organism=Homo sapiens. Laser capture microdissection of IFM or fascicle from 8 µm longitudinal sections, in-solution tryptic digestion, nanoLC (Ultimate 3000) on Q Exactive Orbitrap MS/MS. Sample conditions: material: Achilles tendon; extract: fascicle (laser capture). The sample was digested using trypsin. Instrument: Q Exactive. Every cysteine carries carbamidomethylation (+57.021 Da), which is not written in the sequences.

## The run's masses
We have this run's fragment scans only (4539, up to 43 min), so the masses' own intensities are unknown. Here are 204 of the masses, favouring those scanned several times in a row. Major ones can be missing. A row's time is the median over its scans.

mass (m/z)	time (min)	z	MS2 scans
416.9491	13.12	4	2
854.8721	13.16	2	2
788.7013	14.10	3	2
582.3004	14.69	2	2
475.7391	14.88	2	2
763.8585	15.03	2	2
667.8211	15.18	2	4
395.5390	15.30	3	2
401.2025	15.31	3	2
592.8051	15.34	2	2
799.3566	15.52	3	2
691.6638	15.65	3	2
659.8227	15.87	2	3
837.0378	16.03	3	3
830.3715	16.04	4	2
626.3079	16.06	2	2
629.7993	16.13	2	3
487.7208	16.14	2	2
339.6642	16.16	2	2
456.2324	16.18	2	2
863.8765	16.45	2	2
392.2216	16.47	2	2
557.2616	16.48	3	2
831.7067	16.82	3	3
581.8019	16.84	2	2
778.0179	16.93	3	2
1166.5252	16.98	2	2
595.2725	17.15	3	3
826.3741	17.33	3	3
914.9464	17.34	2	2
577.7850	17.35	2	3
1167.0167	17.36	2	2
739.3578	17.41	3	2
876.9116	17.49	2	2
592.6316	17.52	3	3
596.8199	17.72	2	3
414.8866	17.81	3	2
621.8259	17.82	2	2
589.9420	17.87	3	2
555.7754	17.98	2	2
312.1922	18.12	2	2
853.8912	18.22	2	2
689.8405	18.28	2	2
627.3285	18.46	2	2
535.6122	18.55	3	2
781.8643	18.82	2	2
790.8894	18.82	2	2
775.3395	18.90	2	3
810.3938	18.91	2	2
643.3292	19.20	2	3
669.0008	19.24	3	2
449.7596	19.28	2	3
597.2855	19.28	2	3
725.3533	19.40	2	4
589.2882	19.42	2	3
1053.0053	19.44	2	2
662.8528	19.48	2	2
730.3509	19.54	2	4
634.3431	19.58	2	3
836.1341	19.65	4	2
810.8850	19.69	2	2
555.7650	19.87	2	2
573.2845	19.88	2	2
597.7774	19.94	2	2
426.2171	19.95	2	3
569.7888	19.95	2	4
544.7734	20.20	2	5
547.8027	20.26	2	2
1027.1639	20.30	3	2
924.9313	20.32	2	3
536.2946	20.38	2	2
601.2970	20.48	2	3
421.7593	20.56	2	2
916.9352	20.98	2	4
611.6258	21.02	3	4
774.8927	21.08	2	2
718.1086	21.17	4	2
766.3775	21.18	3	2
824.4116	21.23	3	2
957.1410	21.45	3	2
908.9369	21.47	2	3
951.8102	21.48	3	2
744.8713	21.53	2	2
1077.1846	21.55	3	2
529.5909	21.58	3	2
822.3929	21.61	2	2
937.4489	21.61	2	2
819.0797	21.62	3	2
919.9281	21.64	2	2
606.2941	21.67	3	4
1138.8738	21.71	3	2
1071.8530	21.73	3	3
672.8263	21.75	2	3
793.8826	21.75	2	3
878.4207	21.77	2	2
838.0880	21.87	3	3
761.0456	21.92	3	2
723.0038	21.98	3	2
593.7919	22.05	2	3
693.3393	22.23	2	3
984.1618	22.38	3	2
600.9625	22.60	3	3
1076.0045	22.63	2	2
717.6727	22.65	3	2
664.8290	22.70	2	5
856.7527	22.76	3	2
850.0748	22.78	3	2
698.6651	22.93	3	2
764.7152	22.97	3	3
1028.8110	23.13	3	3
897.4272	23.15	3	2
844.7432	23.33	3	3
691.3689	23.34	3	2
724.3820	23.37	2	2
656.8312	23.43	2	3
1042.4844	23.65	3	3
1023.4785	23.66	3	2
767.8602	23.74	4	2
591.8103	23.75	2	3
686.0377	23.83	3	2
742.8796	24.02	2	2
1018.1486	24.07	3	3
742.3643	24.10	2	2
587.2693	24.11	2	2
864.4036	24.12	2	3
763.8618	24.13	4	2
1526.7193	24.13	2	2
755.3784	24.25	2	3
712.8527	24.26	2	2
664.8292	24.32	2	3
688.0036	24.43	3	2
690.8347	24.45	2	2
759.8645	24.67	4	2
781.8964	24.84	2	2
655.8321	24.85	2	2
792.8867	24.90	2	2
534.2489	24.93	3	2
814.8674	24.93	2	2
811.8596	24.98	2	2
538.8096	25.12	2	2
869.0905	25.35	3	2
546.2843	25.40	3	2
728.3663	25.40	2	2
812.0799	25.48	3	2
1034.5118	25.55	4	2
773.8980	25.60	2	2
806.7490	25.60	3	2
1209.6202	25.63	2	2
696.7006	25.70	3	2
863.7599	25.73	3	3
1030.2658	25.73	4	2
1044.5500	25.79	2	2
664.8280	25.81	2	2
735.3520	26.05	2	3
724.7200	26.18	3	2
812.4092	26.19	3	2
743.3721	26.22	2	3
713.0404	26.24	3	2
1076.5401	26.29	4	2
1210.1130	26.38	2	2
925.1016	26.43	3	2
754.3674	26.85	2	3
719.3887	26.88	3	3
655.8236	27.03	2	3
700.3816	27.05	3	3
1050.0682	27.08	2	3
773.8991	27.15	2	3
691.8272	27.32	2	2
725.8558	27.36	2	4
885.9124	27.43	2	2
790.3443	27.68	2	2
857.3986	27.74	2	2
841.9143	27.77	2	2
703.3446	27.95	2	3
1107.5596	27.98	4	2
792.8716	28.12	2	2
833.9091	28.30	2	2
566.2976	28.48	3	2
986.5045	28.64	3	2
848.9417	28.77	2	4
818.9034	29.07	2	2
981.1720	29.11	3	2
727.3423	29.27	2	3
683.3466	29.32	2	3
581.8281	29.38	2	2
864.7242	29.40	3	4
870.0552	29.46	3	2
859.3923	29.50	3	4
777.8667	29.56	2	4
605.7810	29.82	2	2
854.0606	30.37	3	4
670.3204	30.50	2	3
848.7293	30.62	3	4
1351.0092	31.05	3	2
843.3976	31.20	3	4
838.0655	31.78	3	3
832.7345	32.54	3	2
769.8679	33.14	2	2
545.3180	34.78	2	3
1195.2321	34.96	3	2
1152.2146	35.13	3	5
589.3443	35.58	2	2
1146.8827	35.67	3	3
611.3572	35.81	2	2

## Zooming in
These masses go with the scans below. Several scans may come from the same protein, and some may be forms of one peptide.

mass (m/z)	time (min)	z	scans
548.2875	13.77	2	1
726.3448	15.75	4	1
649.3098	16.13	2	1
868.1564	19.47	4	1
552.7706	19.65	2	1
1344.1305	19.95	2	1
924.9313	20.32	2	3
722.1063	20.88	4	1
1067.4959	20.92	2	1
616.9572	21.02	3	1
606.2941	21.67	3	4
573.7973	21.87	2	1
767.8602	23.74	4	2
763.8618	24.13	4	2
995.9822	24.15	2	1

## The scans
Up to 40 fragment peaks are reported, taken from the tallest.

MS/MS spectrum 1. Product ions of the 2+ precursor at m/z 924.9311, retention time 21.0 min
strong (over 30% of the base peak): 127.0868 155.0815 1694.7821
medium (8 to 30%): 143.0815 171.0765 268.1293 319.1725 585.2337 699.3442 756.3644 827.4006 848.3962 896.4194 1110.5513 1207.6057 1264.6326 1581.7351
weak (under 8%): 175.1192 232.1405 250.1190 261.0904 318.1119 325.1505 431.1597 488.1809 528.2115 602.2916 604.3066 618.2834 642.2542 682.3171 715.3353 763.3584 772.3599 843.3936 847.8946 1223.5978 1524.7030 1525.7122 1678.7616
Sequence: no confident match

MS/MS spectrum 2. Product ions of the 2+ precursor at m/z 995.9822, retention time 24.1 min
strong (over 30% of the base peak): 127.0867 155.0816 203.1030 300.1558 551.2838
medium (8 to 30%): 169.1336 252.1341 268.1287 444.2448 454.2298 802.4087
Sequence: unknown

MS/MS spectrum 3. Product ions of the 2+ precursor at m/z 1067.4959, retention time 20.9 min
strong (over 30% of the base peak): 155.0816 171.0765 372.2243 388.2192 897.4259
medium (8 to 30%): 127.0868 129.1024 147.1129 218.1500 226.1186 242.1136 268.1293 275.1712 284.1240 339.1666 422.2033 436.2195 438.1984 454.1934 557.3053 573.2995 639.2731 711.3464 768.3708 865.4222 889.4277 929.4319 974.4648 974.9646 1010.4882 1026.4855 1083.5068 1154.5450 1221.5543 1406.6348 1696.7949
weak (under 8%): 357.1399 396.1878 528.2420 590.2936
Sequence: GEPGPP(ox)GPAGFAGPP(ox)GADGQP(ox)GAK (60%) / GEP(ox)GPPGPAGFAGPP(ox)GADGQP(ox)GAK (10%) / none of these (30%)
These differ only in where the modification sits.
Peaks accounted for (best match): 127.0868 (int(PG-CO)); 129.1024 (y1-H2O); 147.1129 (y1); 155.0816 (int(PG)); 171.0765 (int(P(ox)G)); 218.1500 (y2); 226.1186 (int(GPA)); 242.1136 (int(QP(ox))); 268.1293 (int(GPP(ox))); 275.1712 (y3); 284.1240 (b3); 339.1666 (int(P(ox)GPA)); 357.1399 (int(P(ox)GAD)); 388.2192 (y4); 396.1878 (int(P(ox)GPAG)); 422.2033 (int(PGPP(ox)G)); 436.2195 (int(PP(ox)GPA)); 438.1984 (b5); 454.1934 (int(PP(ox)GAD)); 573.2995 (y6); 897.4259 (y20²⁺); 929.4319 (y10); 974.4648 (y22²⁺); 974.9646 (y22²⁺ iso1); 1026.4855 (y11); 1083.5068 (y12); 1154.5450 (y13); 1696.7949 (y19)

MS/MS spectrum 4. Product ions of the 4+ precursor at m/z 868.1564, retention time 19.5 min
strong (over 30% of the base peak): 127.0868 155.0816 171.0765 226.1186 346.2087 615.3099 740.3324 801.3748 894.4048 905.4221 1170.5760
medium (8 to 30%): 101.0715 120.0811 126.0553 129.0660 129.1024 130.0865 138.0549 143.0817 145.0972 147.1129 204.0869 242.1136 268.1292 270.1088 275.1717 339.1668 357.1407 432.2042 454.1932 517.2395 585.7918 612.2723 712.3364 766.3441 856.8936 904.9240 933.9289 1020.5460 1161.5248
Sequence: GAPGDRGEPGPP(ox)GPAGFAGPP(ox)GADGQP(ox)GAKGEPGDAGAK (35%) / none of these (65%)
Peaks accounted for: 101.0715 (a2); 120.0811 (F immonium); 127.0868 (int(PG-CO)); 129.0660 (b2); 129.1024 (y1-H2O); 130.0865 (y1-NH3); 143.0817 (int(P(ox)G-CO)); 147.1129 (y1); 155.0816 (int(PG)); 171.0765 (int(P(ox)G)); 226.1186 (b3); 242.1136 (int(QP(ox))); 268.1292 (int(GPP(ox))); 270.1088 (int(PGD)); 275.1717 (y3); 339.1668 (int(P(ox)GPA)); 346.2087 (y4); 357.1407 (int(P(ox)GAD)); 454.1932 (int(PP(ox)GAD)); 585.7918 (y13²⁺); 612.2723 (int(PGDRGE)); 615.3099 (y7); 712.3364 (a8); 740.3324 (b8); 801.3748 (y9); 894.4048 (b10); 904.9240 (y20²⁺); 1161.5248 (b13); 1170.5760 (y13)

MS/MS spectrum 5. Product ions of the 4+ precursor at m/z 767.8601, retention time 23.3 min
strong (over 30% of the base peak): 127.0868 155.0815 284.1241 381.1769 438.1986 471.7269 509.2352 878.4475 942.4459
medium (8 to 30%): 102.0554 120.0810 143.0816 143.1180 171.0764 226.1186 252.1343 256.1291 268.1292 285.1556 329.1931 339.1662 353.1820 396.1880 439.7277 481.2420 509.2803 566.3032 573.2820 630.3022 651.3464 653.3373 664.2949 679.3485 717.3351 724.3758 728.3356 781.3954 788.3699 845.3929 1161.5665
Sequence: GLP(ox)GPP(ox)GAPGPQGFQGPPGEP(ox)GEPGASGPM(ox)GPR (10%) / GLP(ox)GPP(ox)GAPGPQGFQGPP(ox)GEPGEPGASGPM(ox)GPR (10%) / GLP(ox)GPP(ox)GAP(ox)GPQGFQGPPGEPGEPGASGPM(ox)GPR (10%) / GLP(ox)GPP(ox)GAP(ox)GPQGFQGPPGEPGEPGASGP(ox)MGPR (5%) / none of these (65%)
These differ only in where the modification sits.
Peaks accounted for (best match): 102.0554 (E immonium); 120.0810 (F immonium); 143.1180 (a2); 226.1186 (int(GAP)); 252.1343 (int(PGP)); 268.1292 (int(P(ox)GP)); 284.1241 (int(PGE)); 329.1931 (y3); 339.1662 (int(PP(ox)GA)); 381.1769 (int(P(ox)GPP(ox))); 396.1880 (int(P(ox)GAPG)); 438.1986 (int(P(ox)GPP(ox)G)); 439.7277 (y10-CH4SO²⁺); 471.7269 (y10²⁺); 509.2352 (int(P(ox)GPP(ox)GA)); 509.2803 (y5-CH4SO); 566.3032 (y6-CH4SO); 573.2820 (y5); 630.3022 (y6); 653.3373 (y7-CH4SO); 717.3351 (y7); 724.3758 (y8-CH4SO); 781.3954 (y9-CH4SO); 788.3699 (y8); 845.3929 (y9); 878.4475 (y10-CH4SO); 942.4459 (y10)

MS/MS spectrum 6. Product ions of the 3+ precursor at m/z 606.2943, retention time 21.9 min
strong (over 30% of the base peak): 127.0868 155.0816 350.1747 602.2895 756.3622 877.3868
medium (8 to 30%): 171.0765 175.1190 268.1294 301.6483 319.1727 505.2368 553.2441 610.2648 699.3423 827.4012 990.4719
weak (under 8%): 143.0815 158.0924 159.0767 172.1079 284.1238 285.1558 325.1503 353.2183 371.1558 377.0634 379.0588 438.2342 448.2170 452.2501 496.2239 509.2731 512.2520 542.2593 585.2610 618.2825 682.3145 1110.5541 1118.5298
Sequence: GPP(ox)GPMGPP(ox)GLAGPPGESGR (70%) / none of these (30%)
Peaks accounted for: 127.0868 (a2); 143.0815 (int(P(ox)G-CO)); 155.0816 (b2); 158.0924 (y1-NH3); 171.0765 (int(P(ox)G)); 175.1190 (y1); 268.1294 (b3); 284.1238 (int(PGE)); 301.6483 (y6²⁺); 319.1727 (y3); 325.1503 (b4); 350.1747 (y7²⁺); 371.1558 (int(PGES)); 448.2170 (y4); 452.2501 (int(PP(ox)GLA)); 496.2239 (int(PP(ox)GPM)); 505.2368 (y5); 509.2731 (int(PP(ox)GLAG)); 553.2441 (b6); 585.2610 (y6-NH3); 602.2895 (y6); 610.2648 (b7); 682.3145 (y7-NH3); 699.3423 (y7); 756.3622 (y8); 827.4012 (y9); 877.3868 (b10); 990.4719 (b11); 1110.5541 (y12); 1118.5298 (b13)

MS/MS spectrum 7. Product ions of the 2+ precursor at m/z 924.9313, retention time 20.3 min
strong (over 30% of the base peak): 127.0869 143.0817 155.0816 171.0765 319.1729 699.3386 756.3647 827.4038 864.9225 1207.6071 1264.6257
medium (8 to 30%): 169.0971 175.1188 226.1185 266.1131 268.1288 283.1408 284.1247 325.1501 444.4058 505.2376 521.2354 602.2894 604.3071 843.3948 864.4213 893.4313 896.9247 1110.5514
Sequence: GPP(ox)GP(ox)M(ox)GPP(ox)GLAGPPGESGR (45%) / GP(ox)P(ox)GPM(ox)GPP(ox)GLAGPPGESGR (10%) / GP(ox)P(ox)GP(ox)MGPP(ox)GLAGPPGESGR (10%) / none of these (35%)
These differ only in where the modification sits.
Peaks accounted for (best match): 127.0869 (a2); 143.0817 (int(P(ox)G-CO)); 155.0816 (b2); 171.0765 (int(P(ox)G)); 175.1188 (y1); 226.1185 (int(AGP)); 268.1288 (b3); 284.1247 (int(P(ox)GP(ox))); 319.1729 (y3); 325.1501 (b4); 505.2376 (y5); 521.2354 (b6-CH4SO); 602.2894 (y6); 604.3071 (y13²⁺); 699.3386 (y7); 756.3647 (y8); 827.4038 (y9); 1110.5514 (y12); 1207.6071 (y13); 1264.6257 (y14)

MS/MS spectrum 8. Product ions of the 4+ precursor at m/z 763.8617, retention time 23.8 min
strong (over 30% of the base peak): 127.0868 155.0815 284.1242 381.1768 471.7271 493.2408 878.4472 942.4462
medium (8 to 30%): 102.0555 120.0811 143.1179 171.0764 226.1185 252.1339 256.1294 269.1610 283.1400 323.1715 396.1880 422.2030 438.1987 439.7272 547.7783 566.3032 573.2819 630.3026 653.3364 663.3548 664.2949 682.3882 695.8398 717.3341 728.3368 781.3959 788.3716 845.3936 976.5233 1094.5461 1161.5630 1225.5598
Sequence: GLP(ox)GPPGAP(ox)GPQGFQGPPGEPGEPGASGPM(ox)GPR (10%) / GLP(ox)GPPGAP(ox)GPQGFQGPPGEPGEPGASGP(ox)MGPR (10%) / GLP(ox)GPPGAP(ox)GPQGFQGPPGEPGEPGASGPMGP(ox)R (5%) / none of these (75%)
These differ only in where the modification sits.
Peaks accounted for (best match): 102.0555 (E immonium); 120.0811 (F immonium); 143.1179 (a2); 226.1185 (int(PGA)); 252.1339 (int(GPP)); 283.1400 (int(GPQ)); 284.1242 (int(PGE)); 323.1715 (b4-H2O); 381.1768 (int(PPGE)); 396.1880 (int(P(ox)GPQ)); 422.2030 (int(P(ox)GPPG)); 438.1987 (int(PGEPG)); 439.7272 (y10-CH4SO²⁺); 471.7271 (y10²⁺); 493.2408 (int(P(ox)GPPGA)); 566.3032 (y6-CH4SO); 573.2819 (y5); 630.3026 (y6); 653.3364 (y7-CH4SO); 717.3341 (y7); 781.3959 (y9-CH4SO); 788.3716 (y8); 845.3936 (y9); 878.4472 (y10-CH4SO); 942.4462 (y10); 1161.5630 (y13-CH4SO); 1225.5598 (y13)

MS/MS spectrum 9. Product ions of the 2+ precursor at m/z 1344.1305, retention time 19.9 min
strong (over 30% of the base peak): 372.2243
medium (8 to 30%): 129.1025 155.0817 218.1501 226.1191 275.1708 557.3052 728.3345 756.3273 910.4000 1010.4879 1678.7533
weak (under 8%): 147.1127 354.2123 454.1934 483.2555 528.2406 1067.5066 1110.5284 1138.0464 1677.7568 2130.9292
Sequence: GAP(ox)GDRGEPGPP(ox)GPAGFAGPP(ox)GADGQPGAK (30%) / none of these (70%)
Peaks accounted for: 129.1025 (y1-H2O); 147.1127 (y1); 155.0817 (int(PG)); 218.1501 (y2); 226.1191 (int(QP)); 275.1708 (y3); 354.2123 (y4-H2O); 372.2243 (y4); 454.1934 (int(PP(ox)GAD)); 483.2555 (y5-NH3); 557.3052 (y6); 728.3345 (a8); 756.3273 (b8); 910.4000 (b10); 1010.4879 (y11); 1067.5066 (y12); 1677.7568 (b19); 1678.7533 (b19 iso1); 2130.9292 (b24)

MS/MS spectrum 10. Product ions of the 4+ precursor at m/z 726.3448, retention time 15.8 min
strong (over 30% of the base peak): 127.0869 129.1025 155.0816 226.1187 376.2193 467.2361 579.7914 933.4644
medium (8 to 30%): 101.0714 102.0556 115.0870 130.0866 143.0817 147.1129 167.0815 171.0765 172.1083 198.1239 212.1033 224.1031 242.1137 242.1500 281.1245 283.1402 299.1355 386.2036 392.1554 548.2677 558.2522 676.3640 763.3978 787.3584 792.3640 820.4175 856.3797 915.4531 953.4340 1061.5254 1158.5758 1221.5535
Sequence: GPSGPQGP(ox)GGPP(ox)GPKGNSGEPGAP(ox)GSKGDTGAK (10%) / GPSGPQGPGGPP(ox)GP(ox)KGNSGEPGAP(ox)GSKGDTGAK (10%) / GPSGPQGPGGP(ox)P(ox)GPKGNSGEPGAP(ox)GSKGDTGAK (10%) / none of these (70%)
These differ only in where the modification sits.
Peaks accounted for (best match): 101.0714 (Q immonium); 102.0556 (E immonium); 127.0869 (a2); 129.1025 (y1-H2O); 130.0866 (y1-NH3); 143.0817 (int(GP(ox)-CO)); 147.1129 (y1); 155.0816 (b2); 171.0765 (int(GP(ox))); 198.1239 (int(PQ-CO)); 212.1033 (int(GGP)); 224.1031 (b3-H2O); 226.1187 (int(PQ)); 242.1137 (b3); 281.1245 (b4-H2O); 283.1402 (int(GPQ)); 299.1355 (b4); 376.2193 (y4); 386.2036 (int(P(ox)GSK)); 467.2361 (y10²⁺); 548.2677 (y6); 558.2522 (int(P(ox)GSKGD)); 579.7914 (y13²⁺); 676.3640 (y7); 763.3978 (y8); 820.4175 (y9); 915.4531 (y10-H2O); 933.4644 (y10); 1061.5254 (y12); 1158.5758 (y13)

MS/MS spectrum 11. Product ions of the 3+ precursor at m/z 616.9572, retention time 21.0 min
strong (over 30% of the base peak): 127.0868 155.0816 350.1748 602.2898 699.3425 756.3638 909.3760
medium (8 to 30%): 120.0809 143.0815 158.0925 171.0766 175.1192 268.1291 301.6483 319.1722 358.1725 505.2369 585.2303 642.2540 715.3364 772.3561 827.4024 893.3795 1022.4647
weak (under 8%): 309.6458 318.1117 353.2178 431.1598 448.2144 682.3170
Sequence: GPP(ox)GP(ox)M(ox)GPP(ox)GLAGPPGESGR (30%) / GP(ox)P(ox)GPM(ox)GPP(ox)GLAGPPGESGR (15%) / GP(ox)P(ox)GP(ox)MGPP(ox)GLAGPPGESGR (15%) / none of these (40%)
These differ only in where the modification sits.
Peaks accounted for (best match): 127.0868 (a2); 143.0815 (int(P(ox)G-CO)); 155.0816 (b2); 158.0925 (y1-NH3); 171.0766 (int(P(ox)G)); 175.1192 (y1); 268.1291 (b3); 301.6483 (y6²⁺); 318.1117 (int(GP(ox)M(ox))); 319.1722 (y3); 350.1748 (y7²⁺); 431.1598 (int(P(ox)GP(ox)M(ox))); 448.2144 (y4); 505.2369 (y5); 585.2303 (b6); 602.2898 (y6); 642.2540 (b7); 682.3170 (y7-NH3); 699.3425 (y7); 756.3638 (y8); 827.4024 (y9); 909.3760 (b10); 1022.4647 (b11)

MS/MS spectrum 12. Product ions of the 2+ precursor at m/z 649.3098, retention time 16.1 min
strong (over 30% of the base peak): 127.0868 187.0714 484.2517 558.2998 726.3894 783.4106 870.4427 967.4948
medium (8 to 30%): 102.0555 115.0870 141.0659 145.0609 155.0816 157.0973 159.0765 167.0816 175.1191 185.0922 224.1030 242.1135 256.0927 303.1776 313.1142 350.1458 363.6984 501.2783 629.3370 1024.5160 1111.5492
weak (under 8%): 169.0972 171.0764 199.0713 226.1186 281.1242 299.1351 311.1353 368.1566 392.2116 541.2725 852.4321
Sequence: GESGPSGPAGPTGAR (99%)
Peaks accounted for: 102.0555 (E immonium); 127.0868 (int(GP-CO)); 145.0609 (int(SG)); 155.0816 (int(GP)); 157.0973 (int(PS-CO)); 159.0765 (a2); 167.0816 (int(PS-H2O)); 169.0972 (int(PA)); 175.1191 (y1); 185.0922 (int(PS)); 187.0714 (b2); 224.1030 (int(SGP-H2O)); 226.1186 (int(GPA)); 242.1135 (int(SGP)); 256.0927 (b3-H2O); 299.1351 (int(GPSG)); 303.1776 (y3); 313.1142 (b4-H2O); 363.6984 (y8²⁺); 392.2116 (y9²⁺); 484.2517 (y11²⁺); 501.2783 (y5); 541.2725 (y6-NH3); 558.2998 (y6); 629.3370 (y7); 726.3894 (y8); 783.4106 (y9); 852.4321 (y10-H2O); 870.4427 (y10); 967.4948 (y11); 1024.5160 (y12); 1111.5492 (y13)

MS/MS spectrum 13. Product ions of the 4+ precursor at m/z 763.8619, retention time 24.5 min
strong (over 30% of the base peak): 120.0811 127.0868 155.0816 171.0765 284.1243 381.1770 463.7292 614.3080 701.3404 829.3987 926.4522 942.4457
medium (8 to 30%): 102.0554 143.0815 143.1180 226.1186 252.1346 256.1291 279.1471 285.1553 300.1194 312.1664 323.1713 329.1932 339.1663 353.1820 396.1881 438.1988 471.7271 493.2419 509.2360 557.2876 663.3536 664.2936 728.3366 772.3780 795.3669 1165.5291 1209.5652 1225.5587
Sequence: GLP(ox)GPPGAP(ox)GPQGFQGPP(ox)GEPGEPGASGPMGPR (15%) / GLP(ox)GPP(ox)GAP(ox)GPQGFQGPPGEPGEPGASGPMGPR (10%) / GLP(ox)GPPGAP(ox)GPQGFQGPPGEP(ox)GEPGASGPMGPR (5%) / none of these (70%)
These differ only in where the modification sits.
Peaks accounted for (best match): 102.0554 (E immonium); 120.0811 (F immonium); 143.1180 (a2); 226.1186 (int(PGA)); 252.1346 (int(GPP)); 279.1471 (y5²⁺); 284.1243 (int(GEP)); 300.1194 (int(P(ox)GE)); 312.1664 (y3-NH3); 323.1713 (b4-H2O); 329.1932 (y3); 339.1663 (int(PGAP(ox))); 381.1770 (int(PGEP)); 396.1881 (int(P(ox)GPQ)); 438.1988 (int(PGEPG)); 463.7292 (y10²⁺); 493.2419 (int(P(ox)GPPGA)); 509.2360 (int(PGEPGA)); 557.2876 (y5); 614.3080 (y6); 701.3404 (y7); 772.3780 (y8); 829.3987 (y9); 926.4522 (y10); 1209.5652 (y13)

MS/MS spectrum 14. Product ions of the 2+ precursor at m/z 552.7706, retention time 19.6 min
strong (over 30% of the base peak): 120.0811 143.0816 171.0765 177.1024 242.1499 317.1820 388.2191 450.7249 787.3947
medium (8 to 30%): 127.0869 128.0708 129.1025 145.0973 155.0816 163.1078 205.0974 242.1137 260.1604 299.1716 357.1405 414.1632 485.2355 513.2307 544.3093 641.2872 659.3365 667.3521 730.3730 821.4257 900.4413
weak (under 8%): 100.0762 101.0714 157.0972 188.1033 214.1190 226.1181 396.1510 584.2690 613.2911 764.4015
Sequence: GFP(ox)GADGVAGP(ox)K (75%) / none of these (25%)
Peaks accounted for: 120.0811 (F immonium); 129.1025 (y1-H2O); 143.0816 (int(P(ox)G-CO)); 157.0972 (int(GV)); 171.0765 (int(P(ox)G)); 177.1024 (a2); 205.0974 (b2); 242.1137 (int(P(ox)GA)); 242.1499 (y2-H2O); 260.1604 (y2); 299.1716 (y3-H2O); 317.1820 (y3); 357.1405 (int(P(ox)GAD)); 388.2191 (y4); 414.1632 (int(P(ox)GADG)); 450.7249 (y10²⁺); 513.2307 (int(P(ox)GADGV)); 544.3093 (y6); 659.3365 (y7); 730.3730 (y8); 787.3947 (y9); 900.4413 (y10)

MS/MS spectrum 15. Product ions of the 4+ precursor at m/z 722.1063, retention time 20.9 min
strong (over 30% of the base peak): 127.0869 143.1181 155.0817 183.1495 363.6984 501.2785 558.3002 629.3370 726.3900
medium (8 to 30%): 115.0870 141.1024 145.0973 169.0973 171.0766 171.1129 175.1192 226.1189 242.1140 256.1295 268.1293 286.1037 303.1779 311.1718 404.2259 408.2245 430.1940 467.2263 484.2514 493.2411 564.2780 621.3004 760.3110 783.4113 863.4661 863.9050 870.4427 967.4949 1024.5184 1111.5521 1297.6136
Sequence: GLTGPIGPP(ox)GP(ox)AGAP(ox)GDKGESGPSGPAGPTGAR (20%) / GLTGPIGP(ox)P(ox)GPAGAP(ox)GDKGESGPSGPAGPTGAR (10%) / none of these (70%)
These differ only in where the modification sits.
Peaks accounted for (best match): 127.0869 (int(GP-CO)); 141.1024 (int(PA-CO)); 143.1181 (a2); 155.0817 (int(GP)); 169.0973 (int(PA)); 171.0766 (int(P(ox)G)); 171.1129 (b2); 175.1192 (y1); 226.1189 (int(GPA)); 242.1140 (int(GP(ox)A)); 256.1295 (int(TGP)); 268.1293 (int(GPP(ox))); 286.1037 (int(P(ox)GD)); 303.1779 (y3); 311.1718 (b4-H2O); 363.6984 (y8²⁺); 404.2259 (y4); 408.2245 (b5-H2O); 430.1940 (int(DKGE)); 467.2263 (int(PSGPAG)); 484.2514 (y11²⁺); 501.2785 (y5); 558.3002 (y6); 629.3370 (y7); 726.3900 (y8); 783.4113 (y9); 863.4661 (b10); 870.4427 (y10); 967.4949 (y11); 1024.5184 (y12); 1111.5521 (y13); 1297.6136 (y15)

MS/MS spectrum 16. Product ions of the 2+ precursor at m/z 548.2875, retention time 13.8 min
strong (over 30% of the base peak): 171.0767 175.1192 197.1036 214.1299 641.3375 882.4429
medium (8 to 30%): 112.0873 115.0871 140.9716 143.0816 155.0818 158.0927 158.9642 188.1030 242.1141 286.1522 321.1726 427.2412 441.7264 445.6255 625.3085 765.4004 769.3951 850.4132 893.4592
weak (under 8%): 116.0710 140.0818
Sequence: GRP(ox)GAP(ox)GPAGAR (75%) / none of these (25%)
Peaks accounted for: 112.0873 (R-NH3 immonium); 143.0816 (int(P(ox)G-CO)); 155.0818 (int(GP)); 158.0927 (y1-NH3); 171.0767 (int(P(ox)G)); 175.1192 (y1); 197.1036 (b2-NH3); 214.1299 (b2); 242.1141 (int(P(ox)GA)); 286.1522 (y3-NH3); 321.1726 (y7²⁺); 441.7264 (y10²⁺); 625.3085 (b7); 641.3375 (y7); 769.3951 (y9); 850.4132 (b10); 882.4429 (y10)

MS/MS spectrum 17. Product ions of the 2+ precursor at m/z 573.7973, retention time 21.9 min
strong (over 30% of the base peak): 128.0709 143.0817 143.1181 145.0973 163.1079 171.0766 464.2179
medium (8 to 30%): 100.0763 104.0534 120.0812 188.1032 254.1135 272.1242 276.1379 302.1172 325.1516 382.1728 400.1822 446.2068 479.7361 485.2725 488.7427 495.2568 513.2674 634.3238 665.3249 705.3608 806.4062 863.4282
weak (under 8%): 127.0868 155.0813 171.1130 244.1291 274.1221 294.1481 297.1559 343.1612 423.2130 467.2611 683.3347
Sequence: GLP(ox)GTAGLP(ox)GM(ox)K (75%) / none of these (25%)
Peaks accounted for: 104.0534 (M immonium); 143.1181 (a2); 171.1130 (b2); 254.1135 (int(P(ox)GT-H2O)); 272.1242 (int(P(ox)GT)); 276.1379 (y2-H2O); 294.1481 (y2); 343.1612 (int(P(ox)GTA)); 400.1822 (int(P(ox)GTAG)); 423.2130 (y9-H2O²⁺); 446.2068 (y4-H2O); 464.2179 (y4); 479.7361 (y10-H2O²⁺); 485.2725 (a6); 488.7427 (y10²⁺); 495.2568 (b6-H2O); 513.2674 (b6); 634.3238 (y6); 705.3608 (y7); 806.4062 (y8); 863.4282 (y9)

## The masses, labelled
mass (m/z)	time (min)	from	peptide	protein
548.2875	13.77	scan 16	GRP(ox)GAP(ox)GPAGAR (uncertain)	COL1A1, if the peptide is right
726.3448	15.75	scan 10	GPSGPQGP(ox)GGPP(ox)GPKGNSGEPGAP(ox)GSKGDTGAK (only a guess)	COL1A1, if the peptide is right
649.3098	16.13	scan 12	GESGPSGPAGPTGAR	COL1A1
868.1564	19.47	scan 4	GAPGDRGEPGPP(ox)GPAGFAGPP(ox)GADGQP(ox)GAKGEPGDAGAK (only a guess)	COL1A1, if the peptide is right
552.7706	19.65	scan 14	GFP(ox)GADGVAGP(ox)K (uncertain)	COL1A1, if the peptide is right
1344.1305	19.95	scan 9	GAP(ox)GDRGEPGPP(ox)GPAGFAGPP(ox)GADGQPGAK (only a guess)	COL1A1, if the peptide is right
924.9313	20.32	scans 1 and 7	GPP(ox)GP(ox)M(ox)GPP(ox)GLAGPPGESGR (only a guess)	COL1A1, if the peptide is right
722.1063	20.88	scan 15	GLTGPIGPP(ox)GP(ox)AGAP(ox)GDKGESGPSGPAGPTGAR (only a guess)	COL1A1, if the peptide is right
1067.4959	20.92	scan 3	GEPGPP(ox)GPAGFAGPP(ox)GADGQP(ox)GAK (uncertain)	COL1A1, if the peptide is right
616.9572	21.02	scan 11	GPP(ox)GP(ox)M(ox)GPP(ox)GLAGPPGESGR (only a guess)	COL1A1, if the peptide is right
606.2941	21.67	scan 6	GPP(ox)GPMGPP(ox)GLAGPPGESGR (uncertain)	COL1A1, if the peptide is right
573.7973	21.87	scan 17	GLP(ox)GTAGLP(ox)GM(ox)K (uncertain)	COL1A1, if the peptide is right
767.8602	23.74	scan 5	GLP(ox)GPP(ox)GAPGPQGFQGPPGEP(ox)GEPGASGPM(ox)GPR (only a guess)	COL1A1, if the peptide is right
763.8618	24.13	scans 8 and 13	GLP(ox)GPPGAP(ox)GPQGFQGPP(ox)GEPGEPGASGPMGPR (only a guess)	COL1A1, if the peptide is right
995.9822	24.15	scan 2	unknown	-